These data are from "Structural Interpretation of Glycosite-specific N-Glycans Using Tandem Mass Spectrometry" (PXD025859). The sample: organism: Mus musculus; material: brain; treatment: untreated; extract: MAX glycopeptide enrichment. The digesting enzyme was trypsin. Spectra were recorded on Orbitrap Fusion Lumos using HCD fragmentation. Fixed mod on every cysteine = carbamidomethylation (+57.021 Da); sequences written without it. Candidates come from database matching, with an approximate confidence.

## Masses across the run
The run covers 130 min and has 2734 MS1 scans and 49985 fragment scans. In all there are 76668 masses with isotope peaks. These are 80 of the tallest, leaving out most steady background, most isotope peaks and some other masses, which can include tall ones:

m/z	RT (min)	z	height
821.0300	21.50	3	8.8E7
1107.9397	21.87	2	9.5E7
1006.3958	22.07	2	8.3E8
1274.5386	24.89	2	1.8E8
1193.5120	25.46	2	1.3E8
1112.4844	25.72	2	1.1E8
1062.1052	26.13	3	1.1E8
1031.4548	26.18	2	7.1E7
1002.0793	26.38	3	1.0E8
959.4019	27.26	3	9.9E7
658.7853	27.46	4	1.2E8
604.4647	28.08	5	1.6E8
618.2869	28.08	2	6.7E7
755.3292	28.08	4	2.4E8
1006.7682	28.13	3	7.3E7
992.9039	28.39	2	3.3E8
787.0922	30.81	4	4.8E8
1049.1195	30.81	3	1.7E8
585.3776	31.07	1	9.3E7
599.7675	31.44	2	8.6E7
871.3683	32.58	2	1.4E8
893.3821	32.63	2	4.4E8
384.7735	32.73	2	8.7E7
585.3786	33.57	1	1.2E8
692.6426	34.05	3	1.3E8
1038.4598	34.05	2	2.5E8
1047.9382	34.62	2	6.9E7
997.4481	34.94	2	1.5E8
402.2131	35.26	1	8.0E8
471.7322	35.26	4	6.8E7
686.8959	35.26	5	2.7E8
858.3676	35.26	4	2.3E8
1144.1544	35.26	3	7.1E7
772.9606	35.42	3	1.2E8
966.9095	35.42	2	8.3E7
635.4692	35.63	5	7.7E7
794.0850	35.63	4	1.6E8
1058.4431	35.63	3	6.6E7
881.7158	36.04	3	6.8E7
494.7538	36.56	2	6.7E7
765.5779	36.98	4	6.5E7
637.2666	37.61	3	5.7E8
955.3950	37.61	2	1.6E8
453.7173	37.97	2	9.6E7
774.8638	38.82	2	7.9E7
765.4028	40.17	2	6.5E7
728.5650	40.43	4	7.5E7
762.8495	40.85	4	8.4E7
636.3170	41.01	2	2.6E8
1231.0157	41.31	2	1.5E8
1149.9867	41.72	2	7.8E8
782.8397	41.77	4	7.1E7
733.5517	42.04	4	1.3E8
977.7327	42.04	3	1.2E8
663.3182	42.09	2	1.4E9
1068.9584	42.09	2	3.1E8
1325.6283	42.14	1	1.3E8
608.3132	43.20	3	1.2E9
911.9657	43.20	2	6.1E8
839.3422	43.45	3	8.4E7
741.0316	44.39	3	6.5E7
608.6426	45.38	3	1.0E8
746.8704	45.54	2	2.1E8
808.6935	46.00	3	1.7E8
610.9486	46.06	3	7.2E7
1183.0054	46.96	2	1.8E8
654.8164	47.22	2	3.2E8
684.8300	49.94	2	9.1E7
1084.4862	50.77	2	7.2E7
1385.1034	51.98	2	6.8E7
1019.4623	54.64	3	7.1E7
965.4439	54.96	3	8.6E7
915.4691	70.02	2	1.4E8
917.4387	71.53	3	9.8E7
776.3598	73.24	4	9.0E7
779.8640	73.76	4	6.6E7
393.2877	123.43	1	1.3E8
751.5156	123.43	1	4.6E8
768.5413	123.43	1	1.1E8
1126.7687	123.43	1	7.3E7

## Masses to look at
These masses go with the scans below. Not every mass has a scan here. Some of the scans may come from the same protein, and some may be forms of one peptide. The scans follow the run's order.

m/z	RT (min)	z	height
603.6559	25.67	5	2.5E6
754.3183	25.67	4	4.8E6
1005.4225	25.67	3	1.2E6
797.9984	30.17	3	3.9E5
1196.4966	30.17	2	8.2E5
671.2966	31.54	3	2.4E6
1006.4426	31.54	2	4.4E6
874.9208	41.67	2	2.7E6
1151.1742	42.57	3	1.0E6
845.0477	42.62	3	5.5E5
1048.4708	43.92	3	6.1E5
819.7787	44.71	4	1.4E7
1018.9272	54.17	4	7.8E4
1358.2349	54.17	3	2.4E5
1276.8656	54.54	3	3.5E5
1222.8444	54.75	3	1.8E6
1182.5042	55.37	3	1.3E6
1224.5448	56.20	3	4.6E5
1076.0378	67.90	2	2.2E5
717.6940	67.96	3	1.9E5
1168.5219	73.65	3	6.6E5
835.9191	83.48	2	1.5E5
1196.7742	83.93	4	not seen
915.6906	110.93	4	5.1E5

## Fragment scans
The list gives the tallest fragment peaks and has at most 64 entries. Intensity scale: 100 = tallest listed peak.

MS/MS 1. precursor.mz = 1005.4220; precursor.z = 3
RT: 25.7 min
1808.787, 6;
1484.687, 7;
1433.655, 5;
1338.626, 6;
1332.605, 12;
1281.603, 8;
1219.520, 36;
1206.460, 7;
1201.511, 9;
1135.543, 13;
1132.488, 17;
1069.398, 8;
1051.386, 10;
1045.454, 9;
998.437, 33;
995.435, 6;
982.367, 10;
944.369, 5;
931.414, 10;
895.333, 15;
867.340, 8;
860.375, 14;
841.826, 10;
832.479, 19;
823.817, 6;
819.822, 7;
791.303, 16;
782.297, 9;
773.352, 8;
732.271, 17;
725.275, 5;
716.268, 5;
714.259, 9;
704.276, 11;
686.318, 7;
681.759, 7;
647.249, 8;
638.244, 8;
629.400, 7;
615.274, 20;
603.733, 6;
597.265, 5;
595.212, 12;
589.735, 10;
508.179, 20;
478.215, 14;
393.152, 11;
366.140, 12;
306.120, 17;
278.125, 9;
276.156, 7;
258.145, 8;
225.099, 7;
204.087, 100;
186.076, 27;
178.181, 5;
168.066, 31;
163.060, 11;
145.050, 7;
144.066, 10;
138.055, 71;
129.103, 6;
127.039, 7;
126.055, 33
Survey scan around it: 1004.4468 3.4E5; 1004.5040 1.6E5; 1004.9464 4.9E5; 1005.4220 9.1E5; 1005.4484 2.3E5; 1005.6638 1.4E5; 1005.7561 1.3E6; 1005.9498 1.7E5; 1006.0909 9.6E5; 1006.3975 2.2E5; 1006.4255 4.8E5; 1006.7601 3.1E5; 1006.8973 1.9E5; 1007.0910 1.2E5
Identified fragments:
276.156 y2 +EK
478.215 y4 +SD
615.274 y5 +H
686.318 y6 +A
860.375 y8 +SS
931.414 y9 +A
1045.454 y10 +N
1132.488 y11 +S
1219.520 y12 +S
1332.605 y13 +L
1433.655 y14 +T
1808.787 y18
306.120 b3 +[-17.0265]-QGH
393.152 b4 +S
508.179 b5 +D
595.212 b6 +S
732.271 b7 +H
895.333 b8 +Y
982.367 b9 +S
1069.398 b10 +S
1206.460 b11 +H
603.733 b11++
647.249 b12++ +S
791.303 b15++ +SSN
841.826 b16++ +T
129.103 y1-H2O
258.145 y2-H2O
597.265 y5-H2O
1201.511 y12-H2O
145.050 b3-NH3++
714.259 b7-H2O
1051.386 b10-H2O
638.244 b12-H2O++
681.759 b13-H2O++
725.275 b14-H2O++
782.297 b15-H2O++
278.125 a3
704.276 a7
867.340 a8
225.099 int(HS)
Plausible peptides:
1) [-17.0265]-QGHSDSHYSSHSSSNTLSSNASSAHSDEK, 0.99

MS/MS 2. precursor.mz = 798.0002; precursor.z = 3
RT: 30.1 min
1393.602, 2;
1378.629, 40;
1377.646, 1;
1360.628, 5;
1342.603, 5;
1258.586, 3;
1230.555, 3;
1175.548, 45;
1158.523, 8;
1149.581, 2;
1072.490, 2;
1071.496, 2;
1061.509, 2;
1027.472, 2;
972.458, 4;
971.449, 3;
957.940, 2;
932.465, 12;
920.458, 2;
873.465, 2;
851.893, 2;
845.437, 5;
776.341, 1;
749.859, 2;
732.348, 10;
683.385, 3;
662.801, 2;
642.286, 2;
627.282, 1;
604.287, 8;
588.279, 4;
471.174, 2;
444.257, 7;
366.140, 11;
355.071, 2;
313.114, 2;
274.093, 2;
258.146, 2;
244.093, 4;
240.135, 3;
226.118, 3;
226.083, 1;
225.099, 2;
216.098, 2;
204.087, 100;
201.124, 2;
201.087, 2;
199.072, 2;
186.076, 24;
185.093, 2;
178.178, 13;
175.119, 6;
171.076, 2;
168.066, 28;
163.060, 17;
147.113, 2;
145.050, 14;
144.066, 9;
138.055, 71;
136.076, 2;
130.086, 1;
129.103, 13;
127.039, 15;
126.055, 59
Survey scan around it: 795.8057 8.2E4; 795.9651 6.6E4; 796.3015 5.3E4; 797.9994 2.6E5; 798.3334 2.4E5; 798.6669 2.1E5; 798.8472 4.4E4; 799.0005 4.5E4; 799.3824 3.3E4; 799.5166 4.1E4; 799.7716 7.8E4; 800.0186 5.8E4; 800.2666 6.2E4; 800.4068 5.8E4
Identified fragments:
175.119 y1 +R
444.257 y4 +PTA
604.287 y5 +C
732.348 y6 +Q
845.437 y7 +L
932.465 y8 +S
1061.509 y9 +E
244.093 b2 +NE
226.083 b2-H2O
313.114 b3-H2O
216.098 a2
138.055 oxonium HexNAc fragment
144.066 oxonium HexNAc fragment
168.066 oxonium HexNAc-2H2O
186.076 oxonium HexNAc-H2O
204.087 oxonium HexNAc
366.140 oxonium HexHexNAc
588.279 Y0++
1175.548 Y0
1378.629 Y1
201.124 int(SL)
Plausible peptides:
1) N[+1216.4229]ESLQCPTAR, 0.90

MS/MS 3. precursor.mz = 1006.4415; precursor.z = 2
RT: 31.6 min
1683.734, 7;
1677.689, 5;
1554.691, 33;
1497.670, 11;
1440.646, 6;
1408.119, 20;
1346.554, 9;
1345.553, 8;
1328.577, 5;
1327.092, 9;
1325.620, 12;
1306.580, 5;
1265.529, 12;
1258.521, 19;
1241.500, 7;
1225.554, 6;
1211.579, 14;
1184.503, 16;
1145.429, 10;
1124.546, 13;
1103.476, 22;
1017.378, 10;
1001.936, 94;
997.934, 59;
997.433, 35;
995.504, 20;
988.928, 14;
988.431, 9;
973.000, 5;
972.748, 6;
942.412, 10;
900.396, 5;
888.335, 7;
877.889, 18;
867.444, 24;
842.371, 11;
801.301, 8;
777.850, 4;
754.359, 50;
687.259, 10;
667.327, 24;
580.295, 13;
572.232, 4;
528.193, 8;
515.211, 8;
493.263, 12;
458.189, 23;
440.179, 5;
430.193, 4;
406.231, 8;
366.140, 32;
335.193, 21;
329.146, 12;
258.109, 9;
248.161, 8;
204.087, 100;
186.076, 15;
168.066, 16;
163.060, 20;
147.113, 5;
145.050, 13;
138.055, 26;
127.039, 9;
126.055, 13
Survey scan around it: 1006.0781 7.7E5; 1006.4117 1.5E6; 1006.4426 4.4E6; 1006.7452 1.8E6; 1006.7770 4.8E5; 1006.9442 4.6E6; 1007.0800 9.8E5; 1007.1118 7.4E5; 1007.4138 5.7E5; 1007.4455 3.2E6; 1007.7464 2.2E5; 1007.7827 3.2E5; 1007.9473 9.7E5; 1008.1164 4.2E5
Identified fragments:
147.113 y1 +K
248.161 y2 +T
335.193 y3 +S
406.231 y4 +A
493.263 y5 +S
580.295 y6 +S
667.327 y7 +S
754.359 y8 +S
867.444 y9 +L
995.504 y10 +Q
1124.546 y11 +E
1211.579 y12 +S
1325.620 y13 +N
1440.646 y14 +D
1497.670 y15 +G
1554.691 y16 +G
777.850 y16++
1683.734 y17 +E
842.371 y17++
877.889 y18++ +A
942.412 y19++ +E
258.109 b3 +GAE
329.146 b4 +A
458.189 b5 +E
515.211 b6 +G
572.232 b7 +G
687.259 b8 +D
801.301 b9 +N
888.335 b10 +S
1017.378 b11 +E
1145.429 b12 +Q
1258.521 b13 +L
1345.553 b14 +S
1677.689 b18
440.179 b5-H2O
1241.500 b13-NH3
430.193 a5
997.433 prec-H2O++
997.934 prec-NH3++
1346.554 b14 13C
Plausible peptides:
1) GAEAEGGDNSEQLSSSSASTK, 0.99

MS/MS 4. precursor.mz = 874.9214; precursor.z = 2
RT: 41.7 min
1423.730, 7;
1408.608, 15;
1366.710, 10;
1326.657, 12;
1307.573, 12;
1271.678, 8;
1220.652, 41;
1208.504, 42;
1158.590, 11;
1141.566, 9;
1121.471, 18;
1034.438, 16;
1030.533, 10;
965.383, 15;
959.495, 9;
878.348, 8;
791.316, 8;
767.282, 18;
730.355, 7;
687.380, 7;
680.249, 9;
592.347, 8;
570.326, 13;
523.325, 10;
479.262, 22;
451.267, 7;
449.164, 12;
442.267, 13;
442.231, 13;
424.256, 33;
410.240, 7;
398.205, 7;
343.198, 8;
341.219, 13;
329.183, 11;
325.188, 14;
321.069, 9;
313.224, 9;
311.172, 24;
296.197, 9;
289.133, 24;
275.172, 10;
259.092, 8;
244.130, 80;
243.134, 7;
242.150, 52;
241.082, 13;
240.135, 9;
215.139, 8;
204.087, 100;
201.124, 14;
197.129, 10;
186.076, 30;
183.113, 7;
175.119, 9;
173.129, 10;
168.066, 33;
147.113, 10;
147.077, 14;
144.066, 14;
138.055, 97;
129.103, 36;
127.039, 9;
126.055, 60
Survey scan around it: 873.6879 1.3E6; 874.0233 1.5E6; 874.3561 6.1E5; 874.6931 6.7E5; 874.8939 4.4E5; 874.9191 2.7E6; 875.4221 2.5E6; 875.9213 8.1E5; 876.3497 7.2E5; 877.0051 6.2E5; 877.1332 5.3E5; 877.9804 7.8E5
Identified fragments:
147.077 y1 +Q
244.130 y2 +P
442.231 y4 +PT
570.326 y5 +K
730.355 y6 +C
1034.438 y9 +GSC
1121.471 y10 +S
1208.504 y11 +S
1307.573 y12 +V
242.150 b3 +GAI
341.219 b4 +V
442.267 b5 +T
424.256 b5-H2O
523.325 b6-H2O
313.224 a4
449.164 int(CCK)
Plausible peptides:
1) GAIVTVSSGSCCKPTPQ, 0.99

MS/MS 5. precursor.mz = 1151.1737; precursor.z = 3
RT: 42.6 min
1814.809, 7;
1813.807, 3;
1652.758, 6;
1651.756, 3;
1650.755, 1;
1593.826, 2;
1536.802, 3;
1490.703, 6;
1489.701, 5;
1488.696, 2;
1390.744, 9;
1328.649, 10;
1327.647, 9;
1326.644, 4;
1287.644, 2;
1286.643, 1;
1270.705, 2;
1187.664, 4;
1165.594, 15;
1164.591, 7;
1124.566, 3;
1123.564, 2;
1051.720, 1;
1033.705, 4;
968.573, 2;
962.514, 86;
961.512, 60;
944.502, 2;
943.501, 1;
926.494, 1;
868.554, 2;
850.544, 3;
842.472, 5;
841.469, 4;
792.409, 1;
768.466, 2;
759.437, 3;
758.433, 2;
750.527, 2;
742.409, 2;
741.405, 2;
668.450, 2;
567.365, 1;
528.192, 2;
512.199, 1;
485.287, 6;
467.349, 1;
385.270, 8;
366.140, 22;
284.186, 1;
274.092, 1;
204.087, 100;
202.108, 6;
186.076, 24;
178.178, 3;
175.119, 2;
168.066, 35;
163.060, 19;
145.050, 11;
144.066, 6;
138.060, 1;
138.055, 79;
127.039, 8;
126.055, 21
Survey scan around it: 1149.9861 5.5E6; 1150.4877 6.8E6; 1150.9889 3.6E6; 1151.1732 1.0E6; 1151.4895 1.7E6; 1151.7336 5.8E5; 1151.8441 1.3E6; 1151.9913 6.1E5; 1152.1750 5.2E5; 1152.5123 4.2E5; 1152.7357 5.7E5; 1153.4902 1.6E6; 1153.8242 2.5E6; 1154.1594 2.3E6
Identified fragments: -
Plausible peptides: no peptide assigned

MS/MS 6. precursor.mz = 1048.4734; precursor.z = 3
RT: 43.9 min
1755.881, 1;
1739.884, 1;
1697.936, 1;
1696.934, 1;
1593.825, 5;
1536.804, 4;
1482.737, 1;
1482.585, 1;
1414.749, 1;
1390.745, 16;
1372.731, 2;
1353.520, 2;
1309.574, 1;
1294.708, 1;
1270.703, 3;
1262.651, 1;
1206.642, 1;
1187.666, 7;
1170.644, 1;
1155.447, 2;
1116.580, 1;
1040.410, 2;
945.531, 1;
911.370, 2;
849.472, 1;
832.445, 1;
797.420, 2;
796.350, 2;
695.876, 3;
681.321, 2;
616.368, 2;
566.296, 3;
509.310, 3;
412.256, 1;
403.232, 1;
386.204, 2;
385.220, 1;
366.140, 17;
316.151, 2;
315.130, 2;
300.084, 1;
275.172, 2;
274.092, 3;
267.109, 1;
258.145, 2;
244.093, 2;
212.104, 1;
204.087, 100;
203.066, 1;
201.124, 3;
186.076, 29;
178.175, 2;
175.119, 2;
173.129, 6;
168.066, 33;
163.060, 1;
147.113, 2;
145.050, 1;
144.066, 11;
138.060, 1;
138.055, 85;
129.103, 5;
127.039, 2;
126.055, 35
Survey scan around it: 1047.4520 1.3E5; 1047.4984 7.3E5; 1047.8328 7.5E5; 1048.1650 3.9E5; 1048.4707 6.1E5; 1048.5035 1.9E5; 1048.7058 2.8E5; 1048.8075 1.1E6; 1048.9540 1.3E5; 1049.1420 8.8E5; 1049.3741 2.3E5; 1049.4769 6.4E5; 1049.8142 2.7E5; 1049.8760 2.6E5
Identified fragments:
147.113 y1 +K
275.172 y3 +GA
616.368 y6 +LVE
832.445 y8 +TD
945.531 y9 +I
129.103 y1-H2O
201.124 y2-NH3
258.145 y3-NH3
386.204 y4-H2O
138.055 oxonium HexNAc fragment
144.066 oxonium HexNAc fragment
168.066 oxonium HexNAc-2H2O
186.076 oxonium HexNAc-H2O
204.087 oxonium HexNAc
366.140 oxonium HexHexNAc
695.876 Y1++
797.420 Y2++
1187.666 Y0
1390.745 Y1
1536.804 Y1+Fuc
1593.825 Y2
1739.884 Y2+Fuc
1755.881 Y3
Plausible peptides:
1) KNITDLVEGAK, glycosylated (about 1956 Da of glycan, composition uncertain), 0.90

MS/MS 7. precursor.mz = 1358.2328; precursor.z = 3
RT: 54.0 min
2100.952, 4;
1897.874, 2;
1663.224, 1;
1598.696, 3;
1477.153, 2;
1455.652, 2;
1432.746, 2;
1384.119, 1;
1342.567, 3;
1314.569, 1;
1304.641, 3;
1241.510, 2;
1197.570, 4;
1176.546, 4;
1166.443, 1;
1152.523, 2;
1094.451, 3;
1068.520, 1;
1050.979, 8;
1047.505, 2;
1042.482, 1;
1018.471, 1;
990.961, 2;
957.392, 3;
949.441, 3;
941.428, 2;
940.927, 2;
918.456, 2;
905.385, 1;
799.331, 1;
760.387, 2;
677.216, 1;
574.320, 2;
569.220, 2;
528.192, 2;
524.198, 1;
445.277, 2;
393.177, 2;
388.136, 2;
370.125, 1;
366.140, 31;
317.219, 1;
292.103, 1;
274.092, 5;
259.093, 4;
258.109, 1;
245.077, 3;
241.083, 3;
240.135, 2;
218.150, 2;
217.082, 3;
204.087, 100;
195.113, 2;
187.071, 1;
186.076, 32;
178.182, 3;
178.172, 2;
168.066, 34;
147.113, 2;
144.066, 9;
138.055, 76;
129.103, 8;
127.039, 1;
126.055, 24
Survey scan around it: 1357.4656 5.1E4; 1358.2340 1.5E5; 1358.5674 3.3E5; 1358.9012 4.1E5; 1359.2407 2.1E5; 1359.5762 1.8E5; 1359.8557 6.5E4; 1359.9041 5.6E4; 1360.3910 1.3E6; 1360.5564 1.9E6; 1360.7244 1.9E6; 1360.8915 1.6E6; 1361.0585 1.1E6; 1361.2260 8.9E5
Identified fragments:
147.113 y1 +K
524.198 y4 +CCG
799.331 y6 +FQ
957.392 y8 +SA
1094.451 y9 +H
1241.510 y10 +F
1342.567 y11 +T
1455.652 y12 +I
129.103 y1-H2O
138.055 oxonium HexNAc fragment
144.066 oxonium HexNAc fragment
168.066 oxonium HexNAc-2H2O
186.076 oxonium HexNAc-H2O
204.087 oxonium HexNAc
366.140 oxonium HexHexNAc
528.192 oxonium Hex2HexNAc
949.441 Y0++
1050.979 Y1++
1152.523 Y2++
1314.569 Y4++
1897.874 Y0
2100.952 Y1
Plausible peptides:
1) GNGTLITFHSAFQCCGK plus an N-glycan near 2175 Da; its composition is open, 0.90

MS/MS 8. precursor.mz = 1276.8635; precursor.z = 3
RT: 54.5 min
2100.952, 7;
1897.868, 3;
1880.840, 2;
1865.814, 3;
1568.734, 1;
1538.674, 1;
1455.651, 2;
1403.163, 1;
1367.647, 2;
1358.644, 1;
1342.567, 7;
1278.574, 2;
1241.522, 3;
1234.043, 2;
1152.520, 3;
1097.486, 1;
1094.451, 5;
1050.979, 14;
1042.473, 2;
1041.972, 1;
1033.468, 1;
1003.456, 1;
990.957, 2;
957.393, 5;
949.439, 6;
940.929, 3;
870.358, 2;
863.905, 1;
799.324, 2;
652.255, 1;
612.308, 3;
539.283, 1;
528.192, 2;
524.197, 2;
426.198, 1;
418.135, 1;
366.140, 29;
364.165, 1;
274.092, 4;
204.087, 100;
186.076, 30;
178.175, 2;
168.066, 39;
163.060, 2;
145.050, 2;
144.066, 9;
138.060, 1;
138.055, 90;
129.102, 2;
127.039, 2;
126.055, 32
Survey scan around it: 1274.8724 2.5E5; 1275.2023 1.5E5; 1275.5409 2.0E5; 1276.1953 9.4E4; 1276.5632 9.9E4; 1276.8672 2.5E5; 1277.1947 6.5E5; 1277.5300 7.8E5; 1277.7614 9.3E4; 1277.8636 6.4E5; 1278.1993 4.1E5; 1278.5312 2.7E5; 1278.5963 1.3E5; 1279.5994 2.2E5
Identified fragments:
364.165 y3 +CGK
524.197 y4 +C
652.255 y5 +Q
799.324 y6 +F
870.358 y7 +A
957.393 y8 +S
1094.451 y9 +H
1241.522 y10 +F
1342.567 y11 +T
1455.651 y12 +I
1568.734 y13 +L
863.905 y15++ +GT
129.102 y1-H2O
426.198 b5-NH3
539.283 b6-NH3
138.055 oxonium HexNAc fragment
144.066 oxonium HexNAc fragment
168.066 oxonium HexNAc-2H2O
186.076 oxonium HexNAc-H2O
204.087 oxonium HexNAc
366.140 oxonium HexHexNAc
528.192 oxonium Hex2HexNAc
949.439 Y0++
1050.979 Y1++
1152.520 Y2++
1897.868 Y0
2100.952 Y1
Plausible peptides:
1) GNGTLITFHSAFQCCGK with an N-glycan of about 1931 Da, composition not settled, 0.90

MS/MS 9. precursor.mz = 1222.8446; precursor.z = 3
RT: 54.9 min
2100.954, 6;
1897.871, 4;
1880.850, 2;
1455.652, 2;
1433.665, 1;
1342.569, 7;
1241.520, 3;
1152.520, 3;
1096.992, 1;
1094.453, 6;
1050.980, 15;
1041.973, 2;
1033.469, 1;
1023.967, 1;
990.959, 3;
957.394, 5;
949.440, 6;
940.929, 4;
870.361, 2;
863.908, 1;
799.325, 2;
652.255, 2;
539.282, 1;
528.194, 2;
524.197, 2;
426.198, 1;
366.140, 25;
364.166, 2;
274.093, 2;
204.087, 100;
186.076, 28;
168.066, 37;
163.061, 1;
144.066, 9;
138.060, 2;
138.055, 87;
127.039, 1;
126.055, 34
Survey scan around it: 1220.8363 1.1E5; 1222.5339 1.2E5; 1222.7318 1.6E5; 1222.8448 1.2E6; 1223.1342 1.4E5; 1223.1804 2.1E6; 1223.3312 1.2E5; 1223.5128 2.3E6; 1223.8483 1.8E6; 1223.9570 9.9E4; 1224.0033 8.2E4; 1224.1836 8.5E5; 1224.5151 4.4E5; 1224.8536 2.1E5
Identified fragments:
364.166 y3 +CGK
524.197 y4 +C
652.255 y5 +Q
799.325 y6 +F
870.361 y7 +A
957.394 y8 +S
1094.453 y9 +H
1241.520 y10 +F
1342.569 y11 +T
1455.652 y12 +I
863.908 y15++ +GTL
426.198 b5-NH3
539.282 b6-NH3
138.055 oxonium HexNAc fragment
144.066 oxonium HexNAc fragment
168.066 oxonium HexNAc-2H2O
186.076 oxonium HexNAc-H2O
204.087 oxonium HexNAc
366.140 oxonium HexHexNAc
528.194 oxonium Hex2HexNAc
949.440 Y0++
1050.980 Y1++
1152.520 Y2++
1897.871 Y0
2100.954 Y1
Plausible peptides:
1) GNGTLITFHSAFQCCGK plus an N-glycan near 1769 Da; its composition is open, 0.90

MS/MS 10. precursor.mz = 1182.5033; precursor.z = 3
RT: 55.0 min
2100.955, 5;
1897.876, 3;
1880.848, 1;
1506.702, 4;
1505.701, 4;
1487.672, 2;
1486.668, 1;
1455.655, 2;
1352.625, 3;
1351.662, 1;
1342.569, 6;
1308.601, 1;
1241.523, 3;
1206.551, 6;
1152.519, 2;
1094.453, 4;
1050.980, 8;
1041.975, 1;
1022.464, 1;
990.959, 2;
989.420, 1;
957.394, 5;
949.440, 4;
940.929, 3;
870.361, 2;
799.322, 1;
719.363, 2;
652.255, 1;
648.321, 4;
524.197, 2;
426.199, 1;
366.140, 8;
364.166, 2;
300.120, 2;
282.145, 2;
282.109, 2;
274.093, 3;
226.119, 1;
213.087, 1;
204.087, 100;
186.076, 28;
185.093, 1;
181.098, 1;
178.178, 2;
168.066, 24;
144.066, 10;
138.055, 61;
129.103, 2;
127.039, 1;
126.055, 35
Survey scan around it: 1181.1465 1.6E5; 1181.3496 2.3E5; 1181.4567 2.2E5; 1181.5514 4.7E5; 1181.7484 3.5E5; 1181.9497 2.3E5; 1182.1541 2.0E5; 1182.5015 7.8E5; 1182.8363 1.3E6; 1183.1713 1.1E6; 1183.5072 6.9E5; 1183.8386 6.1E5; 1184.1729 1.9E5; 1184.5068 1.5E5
Identified fragments:
364.166 y3 +CGK
524.197 y4 +C
652.255 y5 +Q
799.322 y6 +F
870.361 y7 +A
957.394 y8 +S
1094.453 y9 +H
1241.523 y10 +F
1342.569 y11 +T
1455.655 y12 +I
129.103 y1-H2O
426.199 b5-NH3
138.055 oxonium HexNAc fragment
144.066 oxonium HexNAc fragment
168.066 oxonium HexNAc-2H2O
186.076 oxonium HexNAc-H2O
204.087 oxonium HexNAc
366.140 oxonium HexHexNAc
949.440 Y0++
1050.980 Y1++
1152.519 Y2++
1897.876 Y0
2100.955 Y1
Plausible peptides:
1) GNGTLITFHSAFQCCGK carrying about 1648 Da of N-glycan of unsettled composition, 0.90

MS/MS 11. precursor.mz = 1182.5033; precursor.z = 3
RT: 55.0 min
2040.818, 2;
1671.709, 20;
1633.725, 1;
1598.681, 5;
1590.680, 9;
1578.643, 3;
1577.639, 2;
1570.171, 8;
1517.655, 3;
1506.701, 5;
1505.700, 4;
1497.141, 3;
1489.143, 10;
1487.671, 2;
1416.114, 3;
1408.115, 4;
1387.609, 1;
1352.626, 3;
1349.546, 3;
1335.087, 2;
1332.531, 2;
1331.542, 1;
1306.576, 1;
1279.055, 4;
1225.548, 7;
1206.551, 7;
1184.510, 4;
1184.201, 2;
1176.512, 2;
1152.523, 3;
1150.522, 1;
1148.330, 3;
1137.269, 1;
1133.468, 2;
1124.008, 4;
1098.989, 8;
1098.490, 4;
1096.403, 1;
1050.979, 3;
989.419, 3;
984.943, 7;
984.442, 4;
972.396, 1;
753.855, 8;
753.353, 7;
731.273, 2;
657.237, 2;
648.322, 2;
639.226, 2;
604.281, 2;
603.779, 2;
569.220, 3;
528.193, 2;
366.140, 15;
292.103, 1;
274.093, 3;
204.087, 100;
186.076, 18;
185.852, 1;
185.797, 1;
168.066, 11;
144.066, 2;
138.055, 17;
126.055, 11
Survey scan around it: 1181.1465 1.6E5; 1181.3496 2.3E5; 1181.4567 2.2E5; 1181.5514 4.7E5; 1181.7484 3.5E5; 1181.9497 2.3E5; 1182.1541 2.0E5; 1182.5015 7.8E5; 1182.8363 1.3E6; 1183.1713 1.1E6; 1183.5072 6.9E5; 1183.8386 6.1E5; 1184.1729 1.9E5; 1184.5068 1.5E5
Identified fragments: -
Plausible peptides: not identified

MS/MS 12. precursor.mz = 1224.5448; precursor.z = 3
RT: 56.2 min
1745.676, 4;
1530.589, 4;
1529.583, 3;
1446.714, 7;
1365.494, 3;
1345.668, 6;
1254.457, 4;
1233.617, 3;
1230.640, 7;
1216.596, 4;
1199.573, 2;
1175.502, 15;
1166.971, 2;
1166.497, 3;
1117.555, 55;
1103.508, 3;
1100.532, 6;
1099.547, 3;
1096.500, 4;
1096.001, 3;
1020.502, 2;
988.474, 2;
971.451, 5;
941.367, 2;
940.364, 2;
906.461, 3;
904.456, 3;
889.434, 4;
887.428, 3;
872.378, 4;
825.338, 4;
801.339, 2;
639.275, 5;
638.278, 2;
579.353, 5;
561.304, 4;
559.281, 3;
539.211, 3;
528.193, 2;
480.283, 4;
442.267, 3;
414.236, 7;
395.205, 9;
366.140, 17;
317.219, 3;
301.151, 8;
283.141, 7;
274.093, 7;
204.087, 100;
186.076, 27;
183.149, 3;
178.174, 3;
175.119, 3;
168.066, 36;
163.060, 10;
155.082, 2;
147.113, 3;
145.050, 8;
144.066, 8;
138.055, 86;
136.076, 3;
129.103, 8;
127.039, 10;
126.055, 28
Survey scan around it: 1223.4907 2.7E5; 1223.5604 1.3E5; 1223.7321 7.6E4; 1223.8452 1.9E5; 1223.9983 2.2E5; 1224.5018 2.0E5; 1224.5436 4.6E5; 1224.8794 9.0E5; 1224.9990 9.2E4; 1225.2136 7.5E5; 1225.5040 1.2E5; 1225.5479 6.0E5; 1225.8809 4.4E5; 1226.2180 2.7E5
Identified fragments:
1020.502 y10
1230.640 y12 +IP
1345.668 y13 +D
1446.714 y14 +T
1117.555 b9
559.281 b9++
1099.547 b9-H2O
1100.532 b9-NH3
Plausible peptides:
1) FDREDDLIIEFDNMFS[+79.9663]SATDIPPSPGNIPTTH, 0.35
2) FDREDDLIIEFDNMFSS[+79.9663]ATDIPPSPGNIPTTH, 0.25
3) something else, 0.40

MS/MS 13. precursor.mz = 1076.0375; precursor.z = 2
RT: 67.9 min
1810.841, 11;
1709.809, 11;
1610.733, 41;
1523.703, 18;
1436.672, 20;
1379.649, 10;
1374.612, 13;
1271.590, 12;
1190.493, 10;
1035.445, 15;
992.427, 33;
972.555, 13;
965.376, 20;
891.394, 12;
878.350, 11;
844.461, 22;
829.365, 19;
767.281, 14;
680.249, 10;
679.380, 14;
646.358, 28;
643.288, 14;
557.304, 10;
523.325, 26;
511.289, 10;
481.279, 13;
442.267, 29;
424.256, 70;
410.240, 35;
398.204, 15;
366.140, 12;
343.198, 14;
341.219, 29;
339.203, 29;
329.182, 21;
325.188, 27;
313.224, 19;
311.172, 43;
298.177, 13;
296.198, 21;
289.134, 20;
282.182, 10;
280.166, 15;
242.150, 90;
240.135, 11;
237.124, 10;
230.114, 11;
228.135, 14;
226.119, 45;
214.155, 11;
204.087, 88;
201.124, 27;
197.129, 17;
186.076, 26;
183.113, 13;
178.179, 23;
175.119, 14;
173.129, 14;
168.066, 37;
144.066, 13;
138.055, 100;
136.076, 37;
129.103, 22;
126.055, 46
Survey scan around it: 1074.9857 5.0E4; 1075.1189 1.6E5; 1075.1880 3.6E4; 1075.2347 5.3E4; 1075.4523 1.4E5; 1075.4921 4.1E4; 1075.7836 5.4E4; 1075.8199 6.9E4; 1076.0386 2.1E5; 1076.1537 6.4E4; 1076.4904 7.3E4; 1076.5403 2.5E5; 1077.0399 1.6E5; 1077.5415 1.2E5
Against scan 4, this peptide measures about 402.23 Da heavier. The peaks in common include scan 4's b3, b4 and b5. Shifted by that mass: that scan's y2 to 646.358 (y6 here), y4 to 844.461 (y8 here), y5 to 972.555 (y9 here), y9 to 1436.672 (y13 here), y10 to 1523.703 (y14 here).
Identified fragments:
237.124 y2 +AF
646.358 y6
844.461 y8 +PT
972.555 y9 +K
1379.649 y12 +SCC
1436.672 y13 +G
1523.703 y14 +S
1610.733 y15 +S
1709.809 y16 +V
1810.841 y17 +T
242.150 b3 +GAI
341.219 b4 +V
442.267 b5 +T
424.256 b5-H2O
523.325 b6-H2O
214.155 a3
313.224 a4
339.203 int(PQL)
410.240 int(PQLA)
481.279 int(PQLAA)
Plausible peptides:
1) GAIVTVSSGSCCKPTPQLAAF, 0.99

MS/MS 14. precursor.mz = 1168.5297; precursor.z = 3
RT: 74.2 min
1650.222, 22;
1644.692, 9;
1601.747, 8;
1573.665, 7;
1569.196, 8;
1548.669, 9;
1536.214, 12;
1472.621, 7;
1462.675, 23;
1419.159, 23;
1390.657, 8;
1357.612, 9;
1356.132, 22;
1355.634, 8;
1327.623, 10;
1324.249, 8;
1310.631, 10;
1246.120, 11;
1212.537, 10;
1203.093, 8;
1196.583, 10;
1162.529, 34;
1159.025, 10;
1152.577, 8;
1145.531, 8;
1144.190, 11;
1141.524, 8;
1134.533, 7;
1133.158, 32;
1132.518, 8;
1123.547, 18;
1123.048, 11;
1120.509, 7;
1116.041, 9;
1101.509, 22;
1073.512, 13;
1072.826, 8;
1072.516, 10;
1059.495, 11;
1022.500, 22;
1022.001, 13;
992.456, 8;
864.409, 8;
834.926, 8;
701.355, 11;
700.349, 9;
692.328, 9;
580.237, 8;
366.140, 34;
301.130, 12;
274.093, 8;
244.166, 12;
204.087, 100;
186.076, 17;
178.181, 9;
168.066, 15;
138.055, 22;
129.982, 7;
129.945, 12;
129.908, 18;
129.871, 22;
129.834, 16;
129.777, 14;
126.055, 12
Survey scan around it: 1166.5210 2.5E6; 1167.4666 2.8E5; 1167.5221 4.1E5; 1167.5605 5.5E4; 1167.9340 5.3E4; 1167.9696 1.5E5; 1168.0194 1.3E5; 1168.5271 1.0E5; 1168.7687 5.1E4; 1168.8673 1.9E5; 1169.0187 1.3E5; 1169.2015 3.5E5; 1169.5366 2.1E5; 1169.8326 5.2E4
Identified fragments:
244.166 y2 +PK
834.926 y16++
1246.120 y24++
1310.631 y25++ +E
1390.657 y26++ +C
1419.159 y27++ +G
1462.675 y28++ +S
1536.214 y29++ +F
1101.509 y32+++ +SGS
580.237 b6
1162.529 prec-H2O+++
Plausible peptides:
1) SNSGSFSGCESTSFESALSSHCTNAGVAVLEVPK, 0.35
2) SNSGSFSGCESASFESTLSSHCTNAGVAVLEVPK, 0.25
3) something else, 0.40

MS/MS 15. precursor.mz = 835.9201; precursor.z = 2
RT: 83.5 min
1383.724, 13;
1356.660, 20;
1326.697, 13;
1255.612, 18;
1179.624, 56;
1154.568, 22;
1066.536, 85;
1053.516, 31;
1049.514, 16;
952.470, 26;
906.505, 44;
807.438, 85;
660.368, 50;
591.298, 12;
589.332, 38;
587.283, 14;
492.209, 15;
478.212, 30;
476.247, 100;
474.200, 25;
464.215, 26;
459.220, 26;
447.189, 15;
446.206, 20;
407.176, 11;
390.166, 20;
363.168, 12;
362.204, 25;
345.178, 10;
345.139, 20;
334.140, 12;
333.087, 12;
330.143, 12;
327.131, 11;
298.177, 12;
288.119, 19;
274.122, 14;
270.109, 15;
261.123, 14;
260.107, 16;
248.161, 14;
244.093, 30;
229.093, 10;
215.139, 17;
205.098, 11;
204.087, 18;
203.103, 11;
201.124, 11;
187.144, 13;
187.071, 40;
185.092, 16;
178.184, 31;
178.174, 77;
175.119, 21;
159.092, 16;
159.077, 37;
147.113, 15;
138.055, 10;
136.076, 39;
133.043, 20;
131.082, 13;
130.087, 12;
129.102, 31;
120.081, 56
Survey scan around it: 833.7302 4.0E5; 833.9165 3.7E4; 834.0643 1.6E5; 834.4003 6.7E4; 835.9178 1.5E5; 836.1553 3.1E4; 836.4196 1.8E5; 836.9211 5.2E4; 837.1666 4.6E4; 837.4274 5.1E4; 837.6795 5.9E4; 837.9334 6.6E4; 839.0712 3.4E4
Identified fragments:
147.113 y1 +K
248.161 y2 +T
362.204 y3 +N
476.247 y4 +N
589.332 y5 +I
660.368 y6 +A
807.438 y7 +F
906.505 y8 +V
1066.536 y9 +C
1179.624 y10 +L
1326.697 y11 +F
159.077 b2 +TG
288.119 b3 +E
345.139 b4 +G
492.209 b5 +F
129.102 y1-H2O
130.087 y1-NH3
345.178 y3-NH3
459.220 y4-NH3
1049.514 y9-NH3
270.109 b3-H2O
327.131 b4-H2O
474.200 b5-H2O
587.283 b6-H2O
131.082 a2
464.215 a5
187.071 int(GE)
205.098 int(GF)
229.093 int(NN)
244.093 int(GEG)
260.107 int(CV)
274.122 int(LC)
330.143 int(NNT)
334.140 int(EGF)
407.176 int(CVF)
478.212 int(GFLC)
120.081 immonium F
133.043 immonium C(cam)
Plausible peptides:
1) TGEGFLCVFAINNTK, 0.99

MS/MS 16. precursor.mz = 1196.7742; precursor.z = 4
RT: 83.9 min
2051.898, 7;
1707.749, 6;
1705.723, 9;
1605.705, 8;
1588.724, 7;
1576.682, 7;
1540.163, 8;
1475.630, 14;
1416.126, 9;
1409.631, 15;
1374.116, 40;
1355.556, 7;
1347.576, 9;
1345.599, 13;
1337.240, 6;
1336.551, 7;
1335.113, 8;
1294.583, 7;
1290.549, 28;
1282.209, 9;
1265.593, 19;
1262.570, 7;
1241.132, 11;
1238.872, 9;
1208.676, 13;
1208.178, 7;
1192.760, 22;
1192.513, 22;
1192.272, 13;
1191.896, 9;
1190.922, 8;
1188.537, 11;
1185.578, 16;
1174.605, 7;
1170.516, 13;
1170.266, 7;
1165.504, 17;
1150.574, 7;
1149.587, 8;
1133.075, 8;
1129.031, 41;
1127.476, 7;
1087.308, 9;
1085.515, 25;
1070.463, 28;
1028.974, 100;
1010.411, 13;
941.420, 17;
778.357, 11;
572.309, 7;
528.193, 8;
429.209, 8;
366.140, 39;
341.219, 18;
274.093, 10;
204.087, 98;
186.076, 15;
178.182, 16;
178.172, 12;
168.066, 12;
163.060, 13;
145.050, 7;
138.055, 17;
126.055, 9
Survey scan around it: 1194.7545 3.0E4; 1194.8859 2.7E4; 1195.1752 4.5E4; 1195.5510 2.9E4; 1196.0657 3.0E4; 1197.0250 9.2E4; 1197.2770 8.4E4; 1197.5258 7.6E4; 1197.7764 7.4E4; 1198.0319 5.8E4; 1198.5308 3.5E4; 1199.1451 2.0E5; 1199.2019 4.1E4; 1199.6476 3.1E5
Identified fragments: -
Plausible peptides: no peptide assigned

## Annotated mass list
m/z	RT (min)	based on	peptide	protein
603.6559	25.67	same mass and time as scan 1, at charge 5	[-17.0265]-QGHSDSHYSSHSSSNTLSSNASSAHSDEK	Sipa1l1
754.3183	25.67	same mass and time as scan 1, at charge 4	[-17.0265]-QGHSDSHYSSHSSSNTLSSNASSAHSDEK	Sipa1l1
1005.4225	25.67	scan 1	[-17.0265]-QGHSDSHYSSHSSSNTLSSNASSAHSDEK	Sipa1l1
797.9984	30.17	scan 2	N[+1216.4229]ESLQCPTAR	Slc44a2
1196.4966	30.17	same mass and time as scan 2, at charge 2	N[+1216.4229]ESLQCPTAR	Slc44a2
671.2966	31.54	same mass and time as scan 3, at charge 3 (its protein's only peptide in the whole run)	GAEAEGGDNSEQLSSSSASTK	Iqsec3 (rests on one peptide)
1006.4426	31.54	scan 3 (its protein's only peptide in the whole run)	GAEAEGGDNSEQLSSSSASTK	Iqsec3 (rests on one peptide)
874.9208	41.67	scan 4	GAIVTVSSGSCCKPTPQ	Hsdl1
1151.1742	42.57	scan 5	unknown	-
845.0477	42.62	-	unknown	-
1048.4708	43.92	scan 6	KNITDLVEGAK plus an N-glycan near 1956 Da; its composition is open	Slc44a2
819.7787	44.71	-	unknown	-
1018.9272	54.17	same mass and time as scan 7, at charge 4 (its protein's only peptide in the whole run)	GNGTLITFHSAFQCCGK with an N-glycan of about 2175 Da, composition not settled	Tspan2 (rests on one peptide)
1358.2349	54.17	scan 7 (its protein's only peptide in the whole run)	GNGTLITFHSAFQCCGK, glycosylated (about 2175 Da of glycan, composition uncertain)	Tspan2 (rests on one peptide)
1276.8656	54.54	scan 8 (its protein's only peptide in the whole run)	GNGTLITFHSAFQCCGK carrying about 1931 Da of N-glycan of unsettled composition	Tspan2 (rests on one peptide)
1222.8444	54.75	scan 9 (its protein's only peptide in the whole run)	GNGTLITFHSAFQCCGK carrying about 1769 Da of N-glycan of unsettled composition	Tspan2 (rests on one peptide)
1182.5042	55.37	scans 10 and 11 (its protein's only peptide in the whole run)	GNGTLITFHSAFQCCGK plus an N-glycan near 1648 Da; its composition is open	Tspan2 (rests on one peptide)
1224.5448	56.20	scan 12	FDREDDLIIEFDNMFS[+79.9663]SATDIPPSPGNIPTTH (only a guess)	Huwe1, if the peptide is right
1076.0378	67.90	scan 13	GAIVTVSSGSCCKPTPQLAAF	Hsdl1
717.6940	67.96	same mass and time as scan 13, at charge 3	GAIVTVSSGSCCKPTPQLAAF	Hsdl1
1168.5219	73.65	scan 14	SNSGSFSGCESTSFESALSSHCTNAGVAVLEVPK (only a guess)	Sipa1l1, if the peptide is right
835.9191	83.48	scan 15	TGEGFLCVFAINNTK	Kras (or a close relative)
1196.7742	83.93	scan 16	unknown	-
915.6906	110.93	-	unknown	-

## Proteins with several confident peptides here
- Scans 2 and 6: 2 peptides of Choline transporter-like protein 2 (Slc44a2, Q8BY89). These scans cover residues 199-209 and 417-426 of its 706 residues.
- Scans 4 and 13: 2 peptides of Inactive hydroxysteroid dehydrogenase-like protein 1 (Hsdl1, Q8BTX9). These scans cover residues 198-218 of its 330 residues.